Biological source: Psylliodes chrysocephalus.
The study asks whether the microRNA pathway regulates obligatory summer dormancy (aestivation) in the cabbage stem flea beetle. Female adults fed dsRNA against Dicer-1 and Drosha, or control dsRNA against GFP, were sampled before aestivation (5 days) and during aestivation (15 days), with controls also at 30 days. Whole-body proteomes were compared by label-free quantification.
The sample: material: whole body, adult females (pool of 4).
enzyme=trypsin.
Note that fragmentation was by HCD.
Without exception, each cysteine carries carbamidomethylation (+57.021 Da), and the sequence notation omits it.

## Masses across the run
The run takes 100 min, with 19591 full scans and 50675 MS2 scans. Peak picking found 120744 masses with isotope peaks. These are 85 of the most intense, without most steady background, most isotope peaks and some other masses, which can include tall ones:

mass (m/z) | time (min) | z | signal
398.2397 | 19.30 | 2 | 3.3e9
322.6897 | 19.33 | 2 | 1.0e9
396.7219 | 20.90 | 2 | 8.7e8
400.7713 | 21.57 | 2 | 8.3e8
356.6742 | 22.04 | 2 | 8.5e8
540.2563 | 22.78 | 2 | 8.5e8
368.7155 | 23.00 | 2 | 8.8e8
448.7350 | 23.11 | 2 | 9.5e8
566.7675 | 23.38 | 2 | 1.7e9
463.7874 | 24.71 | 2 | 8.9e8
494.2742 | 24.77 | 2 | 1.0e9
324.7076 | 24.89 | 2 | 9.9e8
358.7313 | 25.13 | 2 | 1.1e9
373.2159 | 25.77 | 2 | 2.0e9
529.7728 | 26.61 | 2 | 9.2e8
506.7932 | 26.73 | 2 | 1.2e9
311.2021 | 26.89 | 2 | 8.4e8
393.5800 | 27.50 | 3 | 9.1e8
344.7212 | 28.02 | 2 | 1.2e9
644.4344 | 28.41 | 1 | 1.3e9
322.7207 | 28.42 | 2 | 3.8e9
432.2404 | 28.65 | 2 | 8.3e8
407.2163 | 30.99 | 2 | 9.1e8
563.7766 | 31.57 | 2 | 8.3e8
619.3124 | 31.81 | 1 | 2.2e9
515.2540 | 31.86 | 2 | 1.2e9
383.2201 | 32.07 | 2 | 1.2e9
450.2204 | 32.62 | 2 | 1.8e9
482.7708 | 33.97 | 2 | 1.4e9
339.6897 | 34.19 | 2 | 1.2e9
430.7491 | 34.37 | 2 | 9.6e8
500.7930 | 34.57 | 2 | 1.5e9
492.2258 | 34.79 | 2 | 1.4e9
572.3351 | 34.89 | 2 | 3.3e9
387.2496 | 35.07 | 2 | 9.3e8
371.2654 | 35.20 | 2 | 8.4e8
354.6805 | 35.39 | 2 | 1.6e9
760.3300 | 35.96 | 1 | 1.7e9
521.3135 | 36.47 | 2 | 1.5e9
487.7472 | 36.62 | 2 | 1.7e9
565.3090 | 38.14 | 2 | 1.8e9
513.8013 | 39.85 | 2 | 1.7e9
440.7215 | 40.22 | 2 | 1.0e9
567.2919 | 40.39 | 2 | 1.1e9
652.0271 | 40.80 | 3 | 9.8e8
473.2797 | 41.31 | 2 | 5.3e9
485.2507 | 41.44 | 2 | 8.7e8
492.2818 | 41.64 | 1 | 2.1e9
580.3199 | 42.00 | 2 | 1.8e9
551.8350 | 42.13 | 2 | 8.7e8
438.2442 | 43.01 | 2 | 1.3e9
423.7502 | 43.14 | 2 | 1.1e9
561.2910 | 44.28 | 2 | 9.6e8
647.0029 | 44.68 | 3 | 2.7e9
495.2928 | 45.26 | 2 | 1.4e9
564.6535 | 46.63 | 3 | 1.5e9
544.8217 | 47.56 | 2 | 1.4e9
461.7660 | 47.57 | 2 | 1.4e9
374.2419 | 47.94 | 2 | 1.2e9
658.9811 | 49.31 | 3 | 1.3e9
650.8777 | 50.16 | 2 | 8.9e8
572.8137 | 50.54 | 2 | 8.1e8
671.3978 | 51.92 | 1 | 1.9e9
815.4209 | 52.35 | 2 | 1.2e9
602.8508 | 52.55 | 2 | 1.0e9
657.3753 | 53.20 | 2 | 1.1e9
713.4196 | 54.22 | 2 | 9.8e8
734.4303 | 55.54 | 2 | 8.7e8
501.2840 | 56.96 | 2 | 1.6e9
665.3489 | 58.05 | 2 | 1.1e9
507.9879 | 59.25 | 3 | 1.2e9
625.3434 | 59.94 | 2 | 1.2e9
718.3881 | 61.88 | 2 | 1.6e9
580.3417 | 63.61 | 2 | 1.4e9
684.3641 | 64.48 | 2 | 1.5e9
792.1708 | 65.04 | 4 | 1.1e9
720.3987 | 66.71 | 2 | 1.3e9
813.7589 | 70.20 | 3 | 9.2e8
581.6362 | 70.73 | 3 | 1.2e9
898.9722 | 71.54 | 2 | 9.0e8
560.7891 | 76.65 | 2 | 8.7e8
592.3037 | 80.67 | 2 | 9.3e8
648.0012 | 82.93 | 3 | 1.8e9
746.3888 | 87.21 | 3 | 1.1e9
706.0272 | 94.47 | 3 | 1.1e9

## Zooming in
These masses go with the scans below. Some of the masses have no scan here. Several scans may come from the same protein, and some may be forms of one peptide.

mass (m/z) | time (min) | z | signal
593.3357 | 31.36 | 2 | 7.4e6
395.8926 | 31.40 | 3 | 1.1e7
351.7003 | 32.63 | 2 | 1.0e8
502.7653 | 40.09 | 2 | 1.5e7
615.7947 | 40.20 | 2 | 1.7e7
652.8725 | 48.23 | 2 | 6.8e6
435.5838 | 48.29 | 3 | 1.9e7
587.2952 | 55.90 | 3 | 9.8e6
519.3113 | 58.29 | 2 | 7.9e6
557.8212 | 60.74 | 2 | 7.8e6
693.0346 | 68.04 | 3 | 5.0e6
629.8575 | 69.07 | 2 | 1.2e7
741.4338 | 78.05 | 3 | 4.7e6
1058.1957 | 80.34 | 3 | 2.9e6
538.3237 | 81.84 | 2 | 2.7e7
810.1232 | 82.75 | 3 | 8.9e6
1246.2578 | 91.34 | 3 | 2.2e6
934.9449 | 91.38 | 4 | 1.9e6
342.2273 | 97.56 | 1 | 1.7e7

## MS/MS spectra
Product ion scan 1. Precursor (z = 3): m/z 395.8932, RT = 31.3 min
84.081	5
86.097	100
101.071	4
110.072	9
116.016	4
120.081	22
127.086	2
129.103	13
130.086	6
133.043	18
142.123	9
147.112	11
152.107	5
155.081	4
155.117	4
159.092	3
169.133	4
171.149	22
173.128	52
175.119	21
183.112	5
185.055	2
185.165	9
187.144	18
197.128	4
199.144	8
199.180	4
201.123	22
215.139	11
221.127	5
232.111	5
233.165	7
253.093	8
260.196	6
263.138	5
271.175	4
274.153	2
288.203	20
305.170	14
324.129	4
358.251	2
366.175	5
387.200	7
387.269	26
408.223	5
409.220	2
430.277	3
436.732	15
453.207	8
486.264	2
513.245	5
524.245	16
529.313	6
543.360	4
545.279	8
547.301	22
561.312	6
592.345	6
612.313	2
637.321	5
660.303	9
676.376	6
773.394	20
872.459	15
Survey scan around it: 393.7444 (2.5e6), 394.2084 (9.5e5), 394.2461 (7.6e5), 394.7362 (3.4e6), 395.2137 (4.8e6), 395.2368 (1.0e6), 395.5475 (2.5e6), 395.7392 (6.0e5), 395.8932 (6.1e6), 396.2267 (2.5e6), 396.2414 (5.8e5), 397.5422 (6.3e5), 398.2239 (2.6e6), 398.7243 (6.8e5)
Putative peptide: LTVVLDHFNK
Confidence: very strong, 99%
Other candidates: n/a
From: Calponin-homology (CH) domain-containing protein (PSYICH_LOCUS15188, A0A9P0DBP2)
Assignments: 84.08: K-NH3 immonium | 86.10: L/I immonium | 110.07: H immonium | 120.08: F immonium | 129.10: y_1-H2O | 130.09: y_1-NH3 | 147.11: y_1 | 187.14: a_2 | 197.13: b_2-H2O | 215.14: b_2 | 366.18: int(LDH) | 387.20: y_6^2+ | 408.22: y_3 | 436.73: y_7^2+ | 486.26: y_8^2+ | 513.25: int(LDHF) | 545.28: y_4 | 660.30: y_5 | 773.39: y_6 | 872.46: y_7

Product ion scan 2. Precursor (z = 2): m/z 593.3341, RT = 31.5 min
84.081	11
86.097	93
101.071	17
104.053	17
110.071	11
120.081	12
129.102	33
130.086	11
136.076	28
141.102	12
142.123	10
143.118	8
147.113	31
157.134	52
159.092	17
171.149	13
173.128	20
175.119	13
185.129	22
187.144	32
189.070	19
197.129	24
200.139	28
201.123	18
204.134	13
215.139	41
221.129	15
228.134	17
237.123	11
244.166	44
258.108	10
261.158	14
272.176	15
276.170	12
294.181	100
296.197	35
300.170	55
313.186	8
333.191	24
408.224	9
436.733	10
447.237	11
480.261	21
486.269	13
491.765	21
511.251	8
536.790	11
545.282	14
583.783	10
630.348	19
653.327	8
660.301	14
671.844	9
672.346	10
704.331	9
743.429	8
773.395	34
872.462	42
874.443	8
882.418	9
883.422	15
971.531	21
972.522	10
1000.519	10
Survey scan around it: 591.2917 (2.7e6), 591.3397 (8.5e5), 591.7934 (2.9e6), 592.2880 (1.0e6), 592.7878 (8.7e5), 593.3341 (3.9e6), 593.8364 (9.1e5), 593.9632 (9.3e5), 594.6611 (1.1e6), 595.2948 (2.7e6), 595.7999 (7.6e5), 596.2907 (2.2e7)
Same neutral mass as scan 1, at another charge and at about the same time. Recurring here: scan 1's b_2, y_1, y_3, y_4, y_6, y_7, y_7^2+ and y_8^2+.
Putative peptide: LTVVLDHFNK
Confidence: very strong, 99%
Other candidates: n/a
From: Calponin-homology (CH) domain-containing protein (PSYICH_LOCUS15188, A0A9P0DBP2)
Assignments: 84.08: K-NH3 immonium | 86.10: L/I immonium | 110.07: H immonium | 120.08: F immonium | 129.10: y_1-H2O | 130.09: y_1-NH3 | 147.11: y_1 | 187.14: a_2 | 197.13: b_2-H2O | 215.14: b_2 | 261.16: y_2 | 296.20: b_3-H2O | 408.22: y_3 | 436.73: y_7^2+ | 486.27: y_8^2+ | 536.79: y_9^2+ | 545.28: y_4 | 773.40: y_6 | 872.46: y_7 | 971.53: y_8

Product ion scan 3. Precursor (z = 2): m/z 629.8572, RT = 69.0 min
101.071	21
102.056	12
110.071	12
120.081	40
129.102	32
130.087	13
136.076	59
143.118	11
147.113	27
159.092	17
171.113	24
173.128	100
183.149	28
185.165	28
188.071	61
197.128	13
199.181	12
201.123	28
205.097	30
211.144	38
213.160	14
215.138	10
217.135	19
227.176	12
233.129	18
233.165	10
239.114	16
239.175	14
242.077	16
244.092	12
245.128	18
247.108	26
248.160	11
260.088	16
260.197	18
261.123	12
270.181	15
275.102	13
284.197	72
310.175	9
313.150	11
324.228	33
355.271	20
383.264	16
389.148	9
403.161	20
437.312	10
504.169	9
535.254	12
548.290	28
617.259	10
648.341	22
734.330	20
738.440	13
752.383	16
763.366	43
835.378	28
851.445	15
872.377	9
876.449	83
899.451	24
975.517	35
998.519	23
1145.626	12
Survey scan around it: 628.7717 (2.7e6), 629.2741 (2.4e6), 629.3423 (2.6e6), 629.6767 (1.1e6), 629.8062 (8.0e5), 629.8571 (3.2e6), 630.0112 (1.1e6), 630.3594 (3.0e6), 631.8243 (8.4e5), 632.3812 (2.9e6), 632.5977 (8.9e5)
Putative peptide: LGLVLDLCDIK
Confidence: very strong, 99%
Other candidates: n/a
From: Protein arginine N-methyltransferase (PSYICH_LOCUS1450, A0A9P0CIK1)
Assignments: 129.10: y_1-H2O | 130.09: y_1-NH3 | 143.12: a_2 | 147.11: y_1 | 171.11: b_2 | 260.20: y_2 | 270.18: int(GLV) | 284.20: b_3 | 355.27: a_4 | 383.26: b_4 | 389.15: int(DLC) | 535.25: y_4 | 648.34: y_5 | 763.37: y_6 | 876.45: y_7 | 975.52: y_8 | 1145.63: y_10

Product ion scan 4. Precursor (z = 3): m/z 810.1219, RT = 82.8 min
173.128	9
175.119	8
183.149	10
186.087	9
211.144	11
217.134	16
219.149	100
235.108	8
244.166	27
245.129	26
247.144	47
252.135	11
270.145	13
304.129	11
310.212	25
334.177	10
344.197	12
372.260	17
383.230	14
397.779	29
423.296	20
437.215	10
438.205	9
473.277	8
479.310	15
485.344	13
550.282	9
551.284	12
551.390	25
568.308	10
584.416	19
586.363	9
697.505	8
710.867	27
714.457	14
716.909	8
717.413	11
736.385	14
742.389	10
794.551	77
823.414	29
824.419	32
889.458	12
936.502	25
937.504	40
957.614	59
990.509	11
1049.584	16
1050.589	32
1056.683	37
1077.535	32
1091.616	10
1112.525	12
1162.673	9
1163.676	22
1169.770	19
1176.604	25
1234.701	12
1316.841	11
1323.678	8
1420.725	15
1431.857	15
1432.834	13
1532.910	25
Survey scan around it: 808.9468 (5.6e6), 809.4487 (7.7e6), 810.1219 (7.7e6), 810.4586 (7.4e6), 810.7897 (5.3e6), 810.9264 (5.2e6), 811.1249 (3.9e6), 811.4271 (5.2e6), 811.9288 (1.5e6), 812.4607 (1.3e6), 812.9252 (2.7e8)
Putative peptide: VFSSFNTLTDFLVYPIVLKPK
Confidence: very strong, 99%
Other candidates: n/a
From: Glucose-methanol-choline oxidoreductase N-terminal domain-containing protein (PSYICH_LOCUS1777, A0A9P0CJ19)
Assignments: 183.15: int(PI-CO) | 211.14: int(PI) | 219.15: a_2 | 235.11: int(FS) | 244.17: y_2 | 247.14: b_2 | 310.21: int(PIV) | 334.18: b_3 | 372.26: y_3 | 397.78: y_7^2+ | 423.30: int(PIVL) | 473.28: int(LVYP) | 479.31: y_8^2+ | 485.34: y_4 | 551.39: int(PIVLK) | 584.42: y_5 | 697.51: y_6 | 794.55: y_7 | 957.61: y_8 | 1056.68: y_9 | 1091.62: y_19^2+ | 1112.53: b_10 | 1169.77: y_10 | 1316.84: y_11 | 1431.86: y_12 | 1532.91: y_13
Probably co-isolated: ANPTALLLSSVMMLR, charge 2, m/z 808.95; its peaks: 175.12: y_1 | 186.09: b_2 | 550.28: y_4 | 568.31: b_6 | 736.39: y_6 | 823.41: y_7 | 936.50: y_8 | 1049.58: y_9 | 1162.67: y_10

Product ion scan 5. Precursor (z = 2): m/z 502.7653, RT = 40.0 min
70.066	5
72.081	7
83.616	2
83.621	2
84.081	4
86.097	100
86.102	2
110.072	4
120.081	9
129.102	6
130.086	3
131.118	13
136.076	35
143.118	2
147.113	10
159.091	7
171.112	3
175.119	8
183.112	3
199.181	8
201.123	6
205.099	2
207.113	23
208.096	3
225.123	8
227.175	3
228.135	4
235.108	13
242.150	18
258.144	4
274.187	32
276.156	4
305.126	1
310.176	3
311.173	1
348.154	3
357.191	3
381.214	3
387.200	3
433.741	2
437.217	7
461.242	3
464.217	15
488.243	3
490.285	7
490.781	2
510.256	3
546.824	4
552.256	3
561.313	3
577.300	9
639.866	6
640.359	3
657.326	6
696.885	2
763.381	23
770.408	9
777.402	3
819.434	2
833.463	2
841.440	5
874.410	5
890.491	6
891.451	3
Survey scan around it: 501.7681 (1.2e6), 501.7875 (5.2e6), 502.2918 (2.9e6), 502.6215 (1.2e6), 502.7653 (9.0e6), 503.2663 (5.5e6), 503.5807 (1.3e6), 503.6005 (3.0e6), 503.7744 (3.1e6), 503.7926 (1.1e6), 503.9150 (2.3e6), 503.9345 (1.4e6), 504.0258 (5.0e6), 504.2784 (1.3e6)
Putative peptide: IQWLGMEK
Confidence: very strong, 99%
Other candidates: n/a
From: Prefoldin subunit 5 (PSYICH_LOCUS13999, A0A9P0D9X1)
Assignments: 84.08: K-NH3 immonium | 86.10: L/I immonium | 129.10: y_1-H2O | 130.09: y_1-NH3 | 143.12: int(LG-CO) | 147.11: y_1 | 159.09: W immonium | 171.11: int(LG) | 225.12: b_2-NH3 | 242.15: b_2 | 258.14: y_2-H2O | 276.16: y_2 | 357.19: int(WLG) | 437.22: y_7-H2O^2+ | 464.22: y_4 | 577.30: y_5 | 763.38: y_6 | 874.41: y_7-NH3
Probably co-isolated: YALFEAYK, charge 2, m/z 502.76; its peaks: 235.11: b_2 | 310.18: y_2 | 381.21: y_3 | 510.26: y_4 | 657.33: y_5 | 770.41: y_6 | 841.44: y_7

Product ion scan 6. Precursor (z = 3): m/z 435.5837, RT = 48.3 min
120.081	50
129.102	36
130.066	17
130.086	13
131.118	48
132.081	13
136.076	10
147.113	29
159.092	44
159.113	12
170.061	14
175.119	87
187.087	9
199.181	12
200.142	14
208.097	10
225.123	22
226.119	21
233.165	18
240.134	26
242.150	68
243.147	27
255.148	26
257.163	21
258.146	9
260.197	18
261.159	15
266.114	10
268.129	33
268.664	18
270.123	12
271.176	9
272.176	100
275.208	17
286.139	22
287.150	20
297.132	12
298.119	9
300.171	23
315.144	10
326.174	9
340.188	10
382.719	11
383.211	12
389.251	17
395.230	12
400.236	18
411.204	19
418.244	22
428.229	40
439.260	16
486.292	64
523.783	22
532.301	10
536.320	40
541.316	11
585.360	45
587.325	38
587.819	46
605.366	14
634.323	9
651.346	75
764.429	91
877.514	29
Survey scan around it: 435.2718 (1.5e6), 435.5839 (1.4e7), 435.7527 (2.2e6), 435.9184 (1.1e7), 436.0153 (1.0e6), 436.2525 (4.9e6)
Putative peptide: IQWIIDFNKK
Confidence: very strong, 99%
Other candidates: n/a
From: Glucose-methanol-choline oxidoreductase N-terminal domain-containing protein (PSYICH_LOCUS1777, A0A9P0CJ19)
Assignments: 120.08: F immonium | 129.10: y_1-H2O | 130.09: y_1-NH3 | 147.11: y_1 | 159.09: W immonium | 225.12: b_2-NH3 | 242.15: b_2 | 243.15: int(NK) | 268.66: y_4^2+ | 272.18: int(WI-CO) | 275.21: y_2 | 287.15: int(QW-CO) | 300.17: int(WI) | 315.14: int(QW) | 326.17: y_5^2+ | 382.72: y_6^2+ | 389.25: y_3 | 400.24: a_3 | 411.20: b_3-NH3 | 428.23: b_3 | 439.26: y_7^2+ | 523.78: y_8-NH3^2+ | 532.30: y_8^2+ | 536.32: y_4 | 541.32: b_4 | 587.33: y_9-H2O^2+ | 587.82: y_9-NH3^2+ | 634.32: y_5-NH3 | 651.35: y_5 | 764.43: y_6 | 877.51: y_7

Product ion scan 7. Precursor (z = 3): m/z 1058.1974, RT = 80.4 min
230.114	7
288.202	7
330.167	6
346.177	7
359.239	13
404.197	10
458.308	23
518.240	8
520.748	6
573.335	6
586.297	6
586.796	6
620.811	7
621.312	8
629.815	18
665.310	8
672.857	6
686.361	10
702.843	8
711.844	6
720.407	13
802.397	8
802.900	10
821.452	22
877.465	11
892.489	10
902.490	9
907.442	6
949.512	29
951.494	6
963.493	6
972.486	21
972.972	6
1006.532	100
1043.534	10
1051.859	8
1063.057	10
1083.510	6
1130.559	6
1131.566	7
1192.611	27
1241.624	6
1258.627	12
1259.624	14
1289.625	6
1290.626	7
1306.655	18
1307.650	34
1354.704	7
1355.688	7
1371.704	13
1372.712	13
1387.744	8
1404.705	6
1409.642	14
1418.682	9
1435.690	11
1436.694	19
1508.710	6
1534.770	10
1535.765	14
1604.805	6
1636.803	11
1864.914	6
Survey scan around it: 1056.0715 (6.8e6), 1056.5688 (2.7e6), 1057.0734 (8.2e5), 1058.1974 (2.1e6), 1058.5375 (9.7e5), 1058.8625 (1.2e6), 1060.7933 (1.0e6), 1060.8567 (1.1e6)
Putative peptide: no peptide assigned

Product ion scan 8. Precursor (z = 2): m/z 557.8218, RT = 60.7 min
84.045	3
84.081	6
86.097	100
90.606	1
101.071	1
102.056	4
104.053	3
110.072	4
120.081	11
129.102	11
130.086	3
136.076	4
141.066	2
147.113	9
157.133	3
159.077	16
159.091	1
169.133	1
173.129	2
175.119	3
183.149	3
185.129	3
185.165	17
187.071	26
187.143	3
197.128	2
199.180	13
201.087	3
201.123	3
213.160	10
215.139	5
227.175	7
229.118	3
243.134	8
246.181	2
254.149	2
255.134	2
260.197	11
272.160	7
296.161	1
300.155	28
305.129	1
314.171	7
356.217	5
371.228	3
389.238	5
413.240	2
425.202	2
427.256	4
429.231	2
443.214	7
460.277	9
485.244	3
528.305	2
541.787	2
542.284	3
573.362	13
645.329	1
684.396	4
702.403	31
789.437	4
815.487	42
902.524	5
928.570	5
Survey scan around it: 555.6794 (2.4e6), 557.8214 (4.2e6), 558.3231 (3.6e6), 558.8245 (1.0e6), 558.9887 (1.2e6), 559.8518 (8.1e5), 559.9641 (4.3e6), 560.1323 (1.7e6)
Putative peptide: DAIIEIAELK
Confidence: very strong, 99%
Other candidates: n/a
From: Prefoldin subunit 5 (PSYICH_LOCUS13999, A0A9P0D9X1)
Assignments: 84.05: E-H2O immonium | 84.08: K-NH3 immonium | 86.10: L/I immonium | 102.06: E immonium | 129.10: y_1-H2O | 130.09: y_1-NH3 | 147.11: y_1 | 157.13: int(AI-CO) | 159.08: a_2 | 185.13: int(AI) | 187.07: b_2 | 199.18: int(II-CO) | 201.09: int(AE) | 215.14: int(IE-CO) | 227.18: int(II) | 243.13: int(IE) | 260.20: y_2 | 272.16: a_3 | 296.16: int(EIA-H2O) | 300.16: b_3 | 314.17: int(EIA) | 356.22: int(IIE) | 371.23: y_3-H2O | 389.24: y_3 | 413.24: b_4 | 427.26: int(AIIE) | 443.21: int(EIAE) | 460.28: y_4 | 542.28: b_5 | 573.36: y_5 | 684.40: y_6-H2O | 702.40: y_6 | 815.49: y_7 | 928.57: y_8

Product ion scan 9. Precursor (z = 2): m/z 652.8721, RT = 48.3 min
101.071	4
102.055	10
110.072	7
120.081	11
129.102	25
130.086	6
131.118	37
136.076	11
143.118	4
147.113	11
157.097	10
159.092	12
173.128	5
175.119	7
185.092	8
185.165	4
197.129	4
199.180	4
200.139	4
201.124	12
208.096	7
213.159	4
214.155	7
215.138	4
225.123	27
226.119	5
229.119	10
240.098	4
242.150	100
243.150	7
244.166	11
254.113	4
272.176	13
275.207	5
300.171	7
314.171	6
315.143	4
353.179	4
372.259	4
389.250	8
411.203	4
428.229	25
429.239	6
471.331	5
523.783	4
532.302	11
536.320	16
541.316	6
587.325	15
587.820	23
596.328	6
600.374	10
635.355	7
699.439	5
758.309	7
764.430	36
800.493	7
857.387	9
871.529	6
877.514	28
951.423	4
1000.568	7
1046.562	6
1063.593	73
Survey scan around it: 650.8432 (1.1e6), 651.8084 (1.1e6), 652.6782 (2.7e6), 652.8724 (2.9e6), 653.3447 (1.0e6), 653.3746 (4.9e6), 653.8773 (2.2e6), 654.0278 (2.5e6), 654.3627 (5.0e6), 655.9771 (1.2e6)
Same neutral mass as scan 6, in a different charge state and at about the same time. Shared peaks include scan 6's b_4, y_1, y_2, y_3, y_4, y_6, y_7 and y_8^2+.
Putative peptide: IQWIIDFNKK
Confidence: very strong, 99%
Other candidates: n/a
From: Glucose-methanol-choline oxidoreductase N-terminal domain-containing protein (PSYICH_LOCUS1777, A0A9P0CJ19)
Assignments: 101.07: Q immonium | 120.08: F immonium | 129.10: y_1-H2O | 130.09: y_1-NH3 | 147.11: y_1 | 159.09: W immonium | 201.12: int(ID-CO) | 214.16: a_2 | 225.12: b_2-NH3 | 229.12: int(ID) | 242.15: b_2 | 272.18: int(WI-CO) | 275.21: y_2 | 300.17: int(WI) | 315.14: int(QW) | 389.25: y_3 | 411.20: b_3-NH3 | 428.23: b_3 | 523.78: y_8-NH3^2+ | 532.30: y_8^2+ | 536.32: y_4 | 541.32: b_4 | 587.33: y_9-H2O^2+ | 587.82: y_9-NH3^2+ | 596.33: y_9^2+ | 764.43: y_6 | 877.51: y_7 | 1046.56: y_8-NH3 | 1063.59: y_8

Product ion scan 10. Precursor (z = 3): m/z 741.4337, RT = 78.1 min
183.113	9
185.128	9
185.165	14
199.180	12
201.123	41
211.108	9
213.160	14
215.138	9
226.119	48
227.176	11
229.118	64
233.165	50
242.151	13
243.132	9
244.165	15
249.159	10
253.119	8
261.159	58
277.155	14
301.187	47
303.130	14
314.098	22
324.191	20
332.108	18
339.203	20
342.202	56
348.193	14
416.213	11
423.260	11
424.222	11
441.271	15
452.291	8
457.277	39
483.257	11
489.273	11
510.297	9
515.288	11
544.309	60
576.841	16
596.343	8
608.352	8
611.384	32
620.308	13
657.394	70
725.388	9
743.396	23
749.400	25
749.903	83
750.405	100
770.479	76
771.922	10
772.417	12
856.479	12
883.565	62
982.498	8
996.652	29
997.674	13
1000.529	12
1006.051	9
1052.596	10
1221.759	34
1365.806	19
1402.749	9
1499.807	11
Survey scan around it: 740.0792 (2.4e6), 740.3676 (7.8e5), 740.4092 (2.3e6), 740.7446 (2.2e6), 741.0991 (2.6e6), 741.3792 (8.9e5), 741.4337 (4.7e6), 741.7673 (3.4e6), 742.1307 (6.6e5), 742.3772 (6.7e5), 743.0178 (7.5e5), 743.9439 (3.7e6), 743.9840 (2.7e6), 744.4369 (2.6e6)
Putative peptide: EVIVSSGAIGSPQLLLLSGVGPK isolated at M+1
Confidence: very strong, 99%
Other candidates: n/a
From: Glucose-methanol-choline oxidoreductase N-terminal domain-containing protein (PSYICH_LOCUS1777, A0A9P0CJ19)
Assignments: 185.13: int(AI) | 185.17: int(VI-CO) | 199.18: int(LL-CO) | 201.12: a_2 | 211.11: b_2-H2O | 213.16: int(VI) | 226.12: int(PQ) | 227.18: int(LL) | 229.12: b_2 | 242.15: int(QL) | 244.17: y_2 | 301.19: y_3 | 303.13: int(SSGA) | 324.19: b_3-H2O | 339.20: int(PQL) | 342.20: b_3 | 423.26: b_4-H2O | 441.27: b_4 | 457.28: y_5 | 510.30: b_5-H2O | 544.31: y_6 | 611.38: y_12^2+ | 657.39: y_7 | 725.39: b_8-H2O | 743.40: b_8 | 770.48: y_8 | 856.48: b_9 | 883.57: y_9 | 996.65: y_10 | 1000.53: b_11 | 1221.76: y_12 | 1365.81: y_14

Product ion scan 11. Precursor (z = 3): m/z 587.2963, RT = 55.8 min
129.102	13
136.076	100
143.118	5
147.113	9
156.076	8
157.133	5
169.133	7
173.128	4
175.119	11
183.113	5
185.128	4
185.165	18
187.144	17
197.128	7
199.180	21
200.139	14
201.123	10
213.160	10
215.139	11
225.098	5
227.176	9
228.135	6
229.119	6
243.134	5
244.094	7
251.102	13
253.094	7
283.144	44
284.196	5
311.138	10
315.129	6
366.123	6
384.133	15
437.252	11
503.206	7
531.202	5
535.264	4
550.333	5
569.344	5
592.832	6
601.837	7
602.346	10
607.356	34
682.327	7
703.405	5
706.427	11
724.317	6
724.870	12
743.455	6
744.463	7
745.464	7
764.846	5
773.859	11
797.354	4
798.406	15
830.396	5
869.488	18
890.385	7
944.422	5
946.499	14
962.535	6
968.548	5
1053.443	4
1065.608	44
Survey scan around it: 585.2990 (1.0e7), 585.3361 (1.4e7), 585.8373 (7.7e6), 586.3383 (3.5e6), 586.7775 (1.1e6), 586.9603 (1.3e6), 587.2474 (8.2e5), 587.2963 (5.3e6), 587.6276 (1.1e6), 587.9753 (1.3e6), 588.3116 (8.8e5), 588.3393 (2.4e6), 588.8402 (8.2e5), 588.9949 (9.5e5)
Putative peptide: YFMDHPVYVGLYVR isolated at M+1
Confidence: very strong, 99%
Other candidates: n/a
From: Glucose-methanol-choline oxidoreductase N-terminal domain-containing protein (PSYICH_LOCUS1777, A0A9P0CJ19)
Assignments: 136.08: Y immonium | 169.13: int(PV-CO) | 175.12: y_1 | 197.13: int(PV) | 225.10: int(DH-CO) | 253.09: int(DH) | 283.14: a_2 | 311.14: b_2 | 384.13: int(MDH) | 437.25: y_3 | 531.20: int(FMDH) | 550.33: y_4 | 601.84: y_10^2+ | 607.36: y_5 | 706.43: y_6 | 724.87: y_12^2+ | 798.41: y_13^2+ | 869.49: y_7 | 890.39: b_7 | 968.55: y_8 | 1053.44: b_8 | 1065.61: y_9

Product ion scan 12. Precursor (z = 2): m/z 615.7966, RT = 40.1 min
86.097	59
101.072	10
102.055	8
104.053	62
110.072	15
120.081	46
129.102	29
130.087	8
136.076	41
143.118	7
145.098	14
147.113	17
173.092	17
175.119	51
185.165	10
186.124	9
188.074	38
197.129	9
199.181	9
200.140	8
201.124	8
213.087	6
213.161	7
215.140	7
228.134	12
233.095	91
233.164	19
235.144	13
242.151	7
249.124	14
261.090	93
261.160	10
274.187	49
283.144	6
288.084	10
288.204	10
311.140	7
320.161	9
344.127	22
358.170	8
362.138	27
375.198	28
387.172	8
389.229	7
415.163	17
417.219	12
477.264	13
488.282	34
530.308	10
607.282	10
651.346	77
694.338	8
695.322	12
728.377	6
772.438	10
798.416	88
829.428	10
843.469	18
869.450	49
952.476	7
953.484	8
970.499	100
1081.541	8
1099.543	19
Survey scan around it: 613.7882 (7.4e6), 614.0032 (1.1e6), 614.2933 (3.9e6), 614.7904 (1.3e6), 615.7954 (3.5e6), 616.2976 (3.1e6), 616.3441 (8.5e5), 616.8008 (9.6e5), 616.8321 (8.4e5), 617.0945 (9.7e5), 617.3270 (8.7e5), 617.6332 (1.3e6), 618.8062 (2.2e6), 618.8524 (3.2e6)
Putative peptide: METAFFLSER
Confidence: moderate, 70%
Other candidates: n/a
Assignments: 86.10: L/I immonium | 102.06: E immonium | 104.05: M immonium | 120.08: F immonium | 145.10: int(TA-CO) | 173.09: int(TA) | 175.12: y_1 | 201.12: int(LS) | 233.10: a_2 | 233.16: int(FL-CO) | 261.09: b_2 | 261.16: int(FL) | 320.16: int(TAF) | 344.13: b_3-H2O | 362.14: b_3 | 415.16: b_4-H2O | 607.28: precursor-NH3^2+ | 651.35: y_5 | 798.42: y_6 | 869.45: y_7 | 970.50: y_8 | 1099.54: y_9

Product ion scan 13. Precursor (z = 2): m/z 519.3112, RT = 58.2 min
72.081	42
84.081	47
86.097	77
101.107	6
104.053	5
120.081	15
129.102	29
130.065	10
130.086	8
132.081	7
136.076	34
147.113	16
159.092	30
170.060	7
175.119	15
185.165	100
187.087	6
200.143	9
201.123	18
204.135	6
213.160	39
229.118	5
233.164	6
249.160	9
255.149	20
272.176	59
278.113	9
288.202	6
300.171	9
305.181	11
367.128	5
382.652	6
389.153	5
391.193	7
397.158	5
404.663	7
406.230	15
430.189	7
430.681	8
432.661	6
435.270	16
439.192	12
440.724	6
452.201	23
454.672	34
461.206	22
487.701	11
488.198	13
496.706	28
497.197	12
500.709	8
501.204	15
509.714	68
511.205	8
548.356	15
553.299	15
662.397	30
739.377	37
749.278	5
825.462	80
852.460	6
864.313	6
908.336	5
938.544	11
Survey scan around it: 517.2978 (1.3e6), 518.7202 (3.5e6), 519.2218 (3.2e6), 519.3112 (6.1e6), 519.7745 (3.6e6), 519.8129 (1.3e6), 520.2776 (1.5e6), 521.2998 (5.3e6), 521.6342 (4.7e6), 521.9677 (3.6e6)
Putative peptide: VLYNLFLR
Confidence: very strong, 99%
Other candidates: n/a
From: Calponin-homology (CH) domain-containing protein (PSYICH_LOCUS15188, A0A9P0DBP2)
Assignments: 72.08: V immonium | 86.10: L/I immonium | 120.08: F immonium | 136.08: Y immonium | 175.12: y_1 | 185.17: a_2 | 213.16: b_2 | 288.20: y_2 | 435.27: y_3 | 548.36: y_4 | 662.40: y_5 | 825.46: y_6 | 938.54: y_7
Probably co-isolated: WIWFTTGK, charge 2, m/z 519.77; its peaks: 147.11: y_1 | 204.14: y_2 | 300.17: b_2 | 305.18: y_3 | 406.23: y_4 | 553.30: y_5 | 739.38: y_6 | 852.46: y_7

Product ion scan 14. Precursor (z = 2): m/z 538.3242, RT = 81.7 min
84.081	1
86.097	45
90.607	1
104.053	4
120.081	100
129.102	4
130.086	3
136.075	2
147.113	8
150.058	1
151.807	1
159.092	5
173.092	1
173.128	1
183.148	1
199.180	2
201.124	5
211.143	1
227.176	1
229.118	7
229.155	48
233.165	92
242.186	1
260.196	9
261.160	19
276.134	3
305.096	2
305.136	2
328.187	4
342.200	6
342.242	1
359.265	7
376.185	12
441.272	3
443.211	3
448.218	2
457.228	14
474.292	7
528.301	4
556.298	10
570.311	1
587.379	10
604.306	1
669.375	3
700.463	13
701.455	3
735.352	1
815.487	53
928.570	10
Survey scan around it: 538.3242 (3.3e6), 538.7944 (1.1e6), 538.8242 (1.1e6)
Putative peptide: FLDLLDVLK
Confidence: very strong, 99%
Other candidates: n/a
From: Calponin-homology (CH) domain-containing protein (PSYICH_LOCUS15188, A0A9P0DBP2)
Assignments: 84.08: K-NH3 immonium | 86.10: L/I immonium | 120.08: F immonium | 129.10: y_1-H2O | 130.09: y_1-NH3 | 147.11: y_1 | 199.18: int(LL-CO) | 201.12: int(LD-CO) | 227.18: int(LL) | 229.12: int(LD) | 233.17: a_2 | 242.19: y_2-H2O | 260.20: y_2 | 261.16: b_2 | 328.19: int(LDV) | 342.20: int(LDL) | 342.24: y_3-NH3 | 359.27: y_3 | 376.19: b_3 | 441.27: int(LLDV) | 457.23: int(DLLD) | 474.29: y_4 | 587.38: y_5 | 700.46: y_6 | 815.49: y_7 | 928.57: y_8

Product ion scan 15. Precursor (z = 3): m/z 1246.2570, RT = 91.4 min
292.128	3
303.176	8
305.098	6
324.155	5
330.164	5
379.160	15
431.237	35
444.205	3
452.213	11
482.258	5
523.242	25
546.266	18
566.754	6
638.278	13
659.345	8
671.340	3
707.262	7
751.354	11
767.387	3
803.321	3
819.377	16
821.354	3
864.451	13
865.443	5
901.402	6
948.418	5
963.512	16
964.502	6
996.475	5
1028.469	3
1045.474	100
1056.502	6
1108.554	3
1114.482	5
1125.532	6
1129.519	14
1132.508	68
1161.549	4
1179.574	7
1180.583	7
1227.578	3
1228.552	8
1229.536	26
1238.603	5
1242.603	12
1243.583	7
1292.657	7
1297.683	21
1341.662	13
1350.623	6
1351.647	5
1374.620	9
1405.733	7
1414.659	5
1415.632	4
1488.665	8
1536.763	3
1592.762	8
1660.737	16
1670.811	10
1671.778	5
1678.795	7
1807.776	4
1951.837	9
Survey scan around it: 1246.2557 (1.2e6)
Putative peptide: SYQPPEQADILVSELLGSFGDNELSPECLDGAQR isolated at M+2
Confidence: very strong, 99%
Other candidates: n/a
From: Protein arginine N-methyltransferase (PSYICH_LOCUS1450, A0A9P0CIK1)
Assignments: 292.13: int(YQ) | 303.18: y_2 | 324.16: int(PPE) | 330.16: int(SEL) | 379.16: b_3 | 431.24: y_4 | 444.21: int(NELS) | 452.21: int(QPPE) | 523.24: y_9^2+ | 546.27: y_5 | 566.75: y_10^2+ | 638.28: int(PPEQAD) | 659.35: y_6 | 819.38: y_7 | 901.40: b_8 | 948.42: y_8 | 1045.47: y_9 | 1114.48: y_10-H2O | 1129.52: b_10 | 1132.51: y_10 | 1227.58: y_11-H2O | 1228.55: y_11-NH3 | 1242.60: b_11 | 1341.66: b_12 | 1351.65: y_25-NH3^2+ | 1374.62: y_12 | 1488.67: y_13 | 1660.74: y_15 | 1670.81: b_15 | 1678.80: y_31^2+ | 1807.78: y_16 | 1951.84: y_18

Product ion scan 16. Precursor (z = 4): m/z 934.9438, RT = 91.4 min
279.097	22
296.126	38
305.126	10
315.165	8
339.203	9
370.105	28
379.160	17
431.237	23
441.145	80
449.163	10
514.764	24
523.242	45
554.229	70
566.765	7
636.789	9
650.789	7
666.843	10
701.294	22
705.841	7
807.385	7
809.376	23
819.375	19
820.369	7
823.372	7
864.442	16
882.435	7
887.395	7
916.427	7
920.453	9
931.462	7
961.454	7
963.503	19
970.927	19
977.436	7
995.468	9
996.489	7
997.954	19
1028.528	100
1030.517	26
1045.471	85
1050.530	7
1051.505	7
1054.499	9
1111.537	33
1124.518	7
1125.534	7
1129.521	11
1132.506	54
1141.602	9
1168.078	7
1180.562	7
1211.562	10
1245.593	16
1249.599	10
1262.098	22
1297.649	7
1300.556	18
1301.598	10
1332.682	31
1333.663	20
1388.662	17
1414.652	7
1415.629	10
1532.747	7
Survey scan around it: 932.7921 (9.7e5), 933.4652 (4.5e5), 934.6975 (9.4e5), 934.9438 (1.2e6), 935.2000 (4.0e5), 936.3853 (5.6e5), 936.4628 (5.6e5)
Putative peptide: SYQPPEQADILVSELLGSFGDNELSPECLDGAQR isolated at M+2
Confidence: weak, 55%
Other candidates: n/a
From: Protein arginine N-methyltransferase (PSYICH_LOCUS1450, A0A9P0CIK1), if the peptide is right
Assignments: 379.16: b_3 | 431.24: y_4 | 523.24: y_9^2+ | 566.77: y_10^2+ | 819.38: y_7 | 1045.47: y_9 | 1129.52: b_10 | 1132.51: y_10 | 1245.59: y_11

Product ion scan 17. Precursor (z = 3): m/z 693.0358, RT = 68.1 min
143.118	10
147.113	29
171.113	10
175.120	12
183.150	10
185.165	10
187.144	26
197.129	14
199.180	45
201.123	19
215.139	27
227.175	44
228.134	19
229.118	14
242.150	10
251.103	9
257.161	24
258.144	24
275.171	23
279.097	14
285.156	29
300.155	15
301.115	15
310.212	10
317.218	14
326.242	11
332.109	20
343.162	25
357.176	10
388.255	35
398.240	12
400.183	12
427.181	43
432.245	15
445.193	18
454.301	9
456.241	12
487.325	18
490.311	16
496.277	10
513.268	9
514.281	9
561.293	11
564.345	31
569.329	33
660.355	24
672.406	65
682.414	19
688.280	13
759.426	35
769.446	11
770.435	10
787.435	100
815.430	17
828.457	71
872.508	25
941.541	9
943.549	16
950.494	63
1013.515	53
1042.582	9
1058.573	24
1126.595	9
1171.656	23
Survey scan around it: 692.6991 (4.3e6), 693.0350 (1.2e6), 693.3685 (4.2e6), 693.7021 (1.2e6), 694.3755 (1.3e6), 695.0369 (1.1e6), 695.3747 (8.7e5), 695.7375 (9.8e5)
Putative peptide: IIVQDLSEDLYDGQVLQK isolated at M+1
Confidence: very strong, 99%
Other candidates: n/a
From: Calponin-homology (CH) domain-containing protein (PSYICH_LOCUS15188, A0A9P0DBP2)
Assignments: 147.11: y_1 | 199.18: a_2 | 201.12: int(LS) | 227.18: b_2 | 228.13: int(VQ) | 229.12: int(DL) | 242.15: int(LQ) | 251.10: int(YD-CO) | 257.16: y_2-H2O | 258.14: y_2-NH3 | 275.17: y_2 | 279.10: int(YD) | 285.16: int(GQV) | 301.12: int(DGQ) | 326.24: b_3 | 332.11: int(SED) | 343.16: int(VQD) | 357.18: int(QDL) | 388.26: y_3 | 398.24: int(GQVL) | 400.18: int(DGQV) | 445.19: int(DLSE) | 454.30: b_4 | 487.33: y_4 | 569.33: b_5 | 672.41: y_6 | 682.41: b_6 | 769.45: b_7 | 787.44: y_7 | 950.49: y_8 | 1013.52: b_9 | 1126.60: b_10

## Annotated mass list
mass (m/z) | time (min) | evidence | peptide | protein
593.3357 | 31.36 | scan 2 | LTVVLDHFNK | Calponin-homology (CH) domain-containing protein (A0A9P0DBP2)
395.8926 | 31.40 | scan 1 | LTVVLDHFNK | Calponin-homology (CH) domain-containing protein (A0A9P0DBP2)
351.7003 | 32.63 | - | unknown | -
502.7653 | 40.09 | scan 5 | IQWLGMEK | Prefoldin subunit 5 (A0A9P0D9X1)
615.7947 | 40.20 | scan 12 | METAFFLSER (uncertain) | -
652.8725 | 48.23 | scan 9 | IQWIIDFNKK | Glucose-methanol-choline oxidoreductase N-terminal domain-containing protein (A0A9P0CJ19)
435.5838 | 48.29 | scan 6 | IQWIIDFNKK | Glucose-methanol-choline oxidoreductase N-terminal domain-containing protein (A0A9P0CJ19)
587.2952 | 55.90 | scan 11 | YFMDHPVYVGLYVR isolated at M+1 | Glucose-methanol-choline oxidoreductase N-terminal domain-containing protein (A0A9P0CJ19)
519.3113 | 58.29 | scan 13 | VLYNLFLR | Calponin-homology (CH) domain-containing protein (A0A9P0DBP2)
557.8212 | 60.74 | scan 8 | DAIIEIAELK | Prefoldin subunit 5 (A0A9P0D9X1)
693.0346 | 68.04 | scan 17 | IIVQDLSEDLYDGQVLQK isolated at M+1 | Calponin-homology (CH) domain-containing protein (A0A9P0DBP2)
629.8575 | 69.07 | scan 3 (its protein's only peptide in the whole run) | LGLVLDLCDIK | Protein arginine N-methyltransferase (A0A9P0CIK1) (rests on one peptide)
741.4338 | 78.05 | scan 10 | EVIVSSGAIGSPQLLLLSGVGPK isolated at M+1 | Glucose-methanol-choline oxidoreductase N-terminal domain-containing protein (A0A9P0CJ19)
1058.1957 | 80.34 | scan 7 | unknown | -
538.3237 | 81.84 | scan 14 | FLDLLDVLK | Calponin-homology (CH) domain-containing protein (A0A9P0DBP2)
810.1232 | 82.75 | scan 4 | VFSSFNTLTDFLVYPIVLKPK | Glucose-methanol-choline oxidoreductase N-terminal domain-containing protein (A0A9P0CJ19)
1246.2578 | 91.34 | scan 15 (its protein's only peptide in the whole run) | SYQPPEQADILVSELLGSFGDNELSPECLDGAQR isolated at M+2 | Protein arginine N-methyltransferase (A0A9P0CIK1) (rests on one peptide)
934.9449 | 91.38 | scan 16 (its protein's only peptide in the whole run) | SYQPPEQADILVSELLGSFGDNELSPECLDGAQR isolated at M+2 (uncertain) | Protein arginine N-methyltransferase (A0A9P0CIK1), if the peptide is right (rests on one peptide)
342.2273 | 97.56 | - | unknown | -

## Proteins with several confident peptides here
- Scans 1, 2, 13, 14 and 17: 4 peptides of Calponin-homology (CH) domain-containing protein (PSYICH_LOCUS15188, A0A9P0DBP2). These scans cover residues 353-361, 373-390, 416-425 and 620-627 of its 632 residues.
- Scans 3 and 15: 2 peptides of Protein arginine N-methyltransferase (PSYICH_LOCUS1450, A0A9P0CIK1). These scans cover residues 190-200 and 404-437 of its 620 residues. Scan 16 may belong here too.
- Scans 4, 6, 9, 10 and 11: 4 peptides of Glucose-methanol-choline oxidoreductase N-terminal domain-containing protein (PSYICH_LOCUS1777, A0A9P0CJ19). These scans cover residues 198-207, 262-284, 303-316 and 390-410 of its 565 residues.
- Scans 5 and 8: 2 peptides of Prefoldin subunit 5 (PSYICH_LOCUS13999, A0A9P0D9X1). These scans cover residues 127-134 and 139-148 of its 161 residues.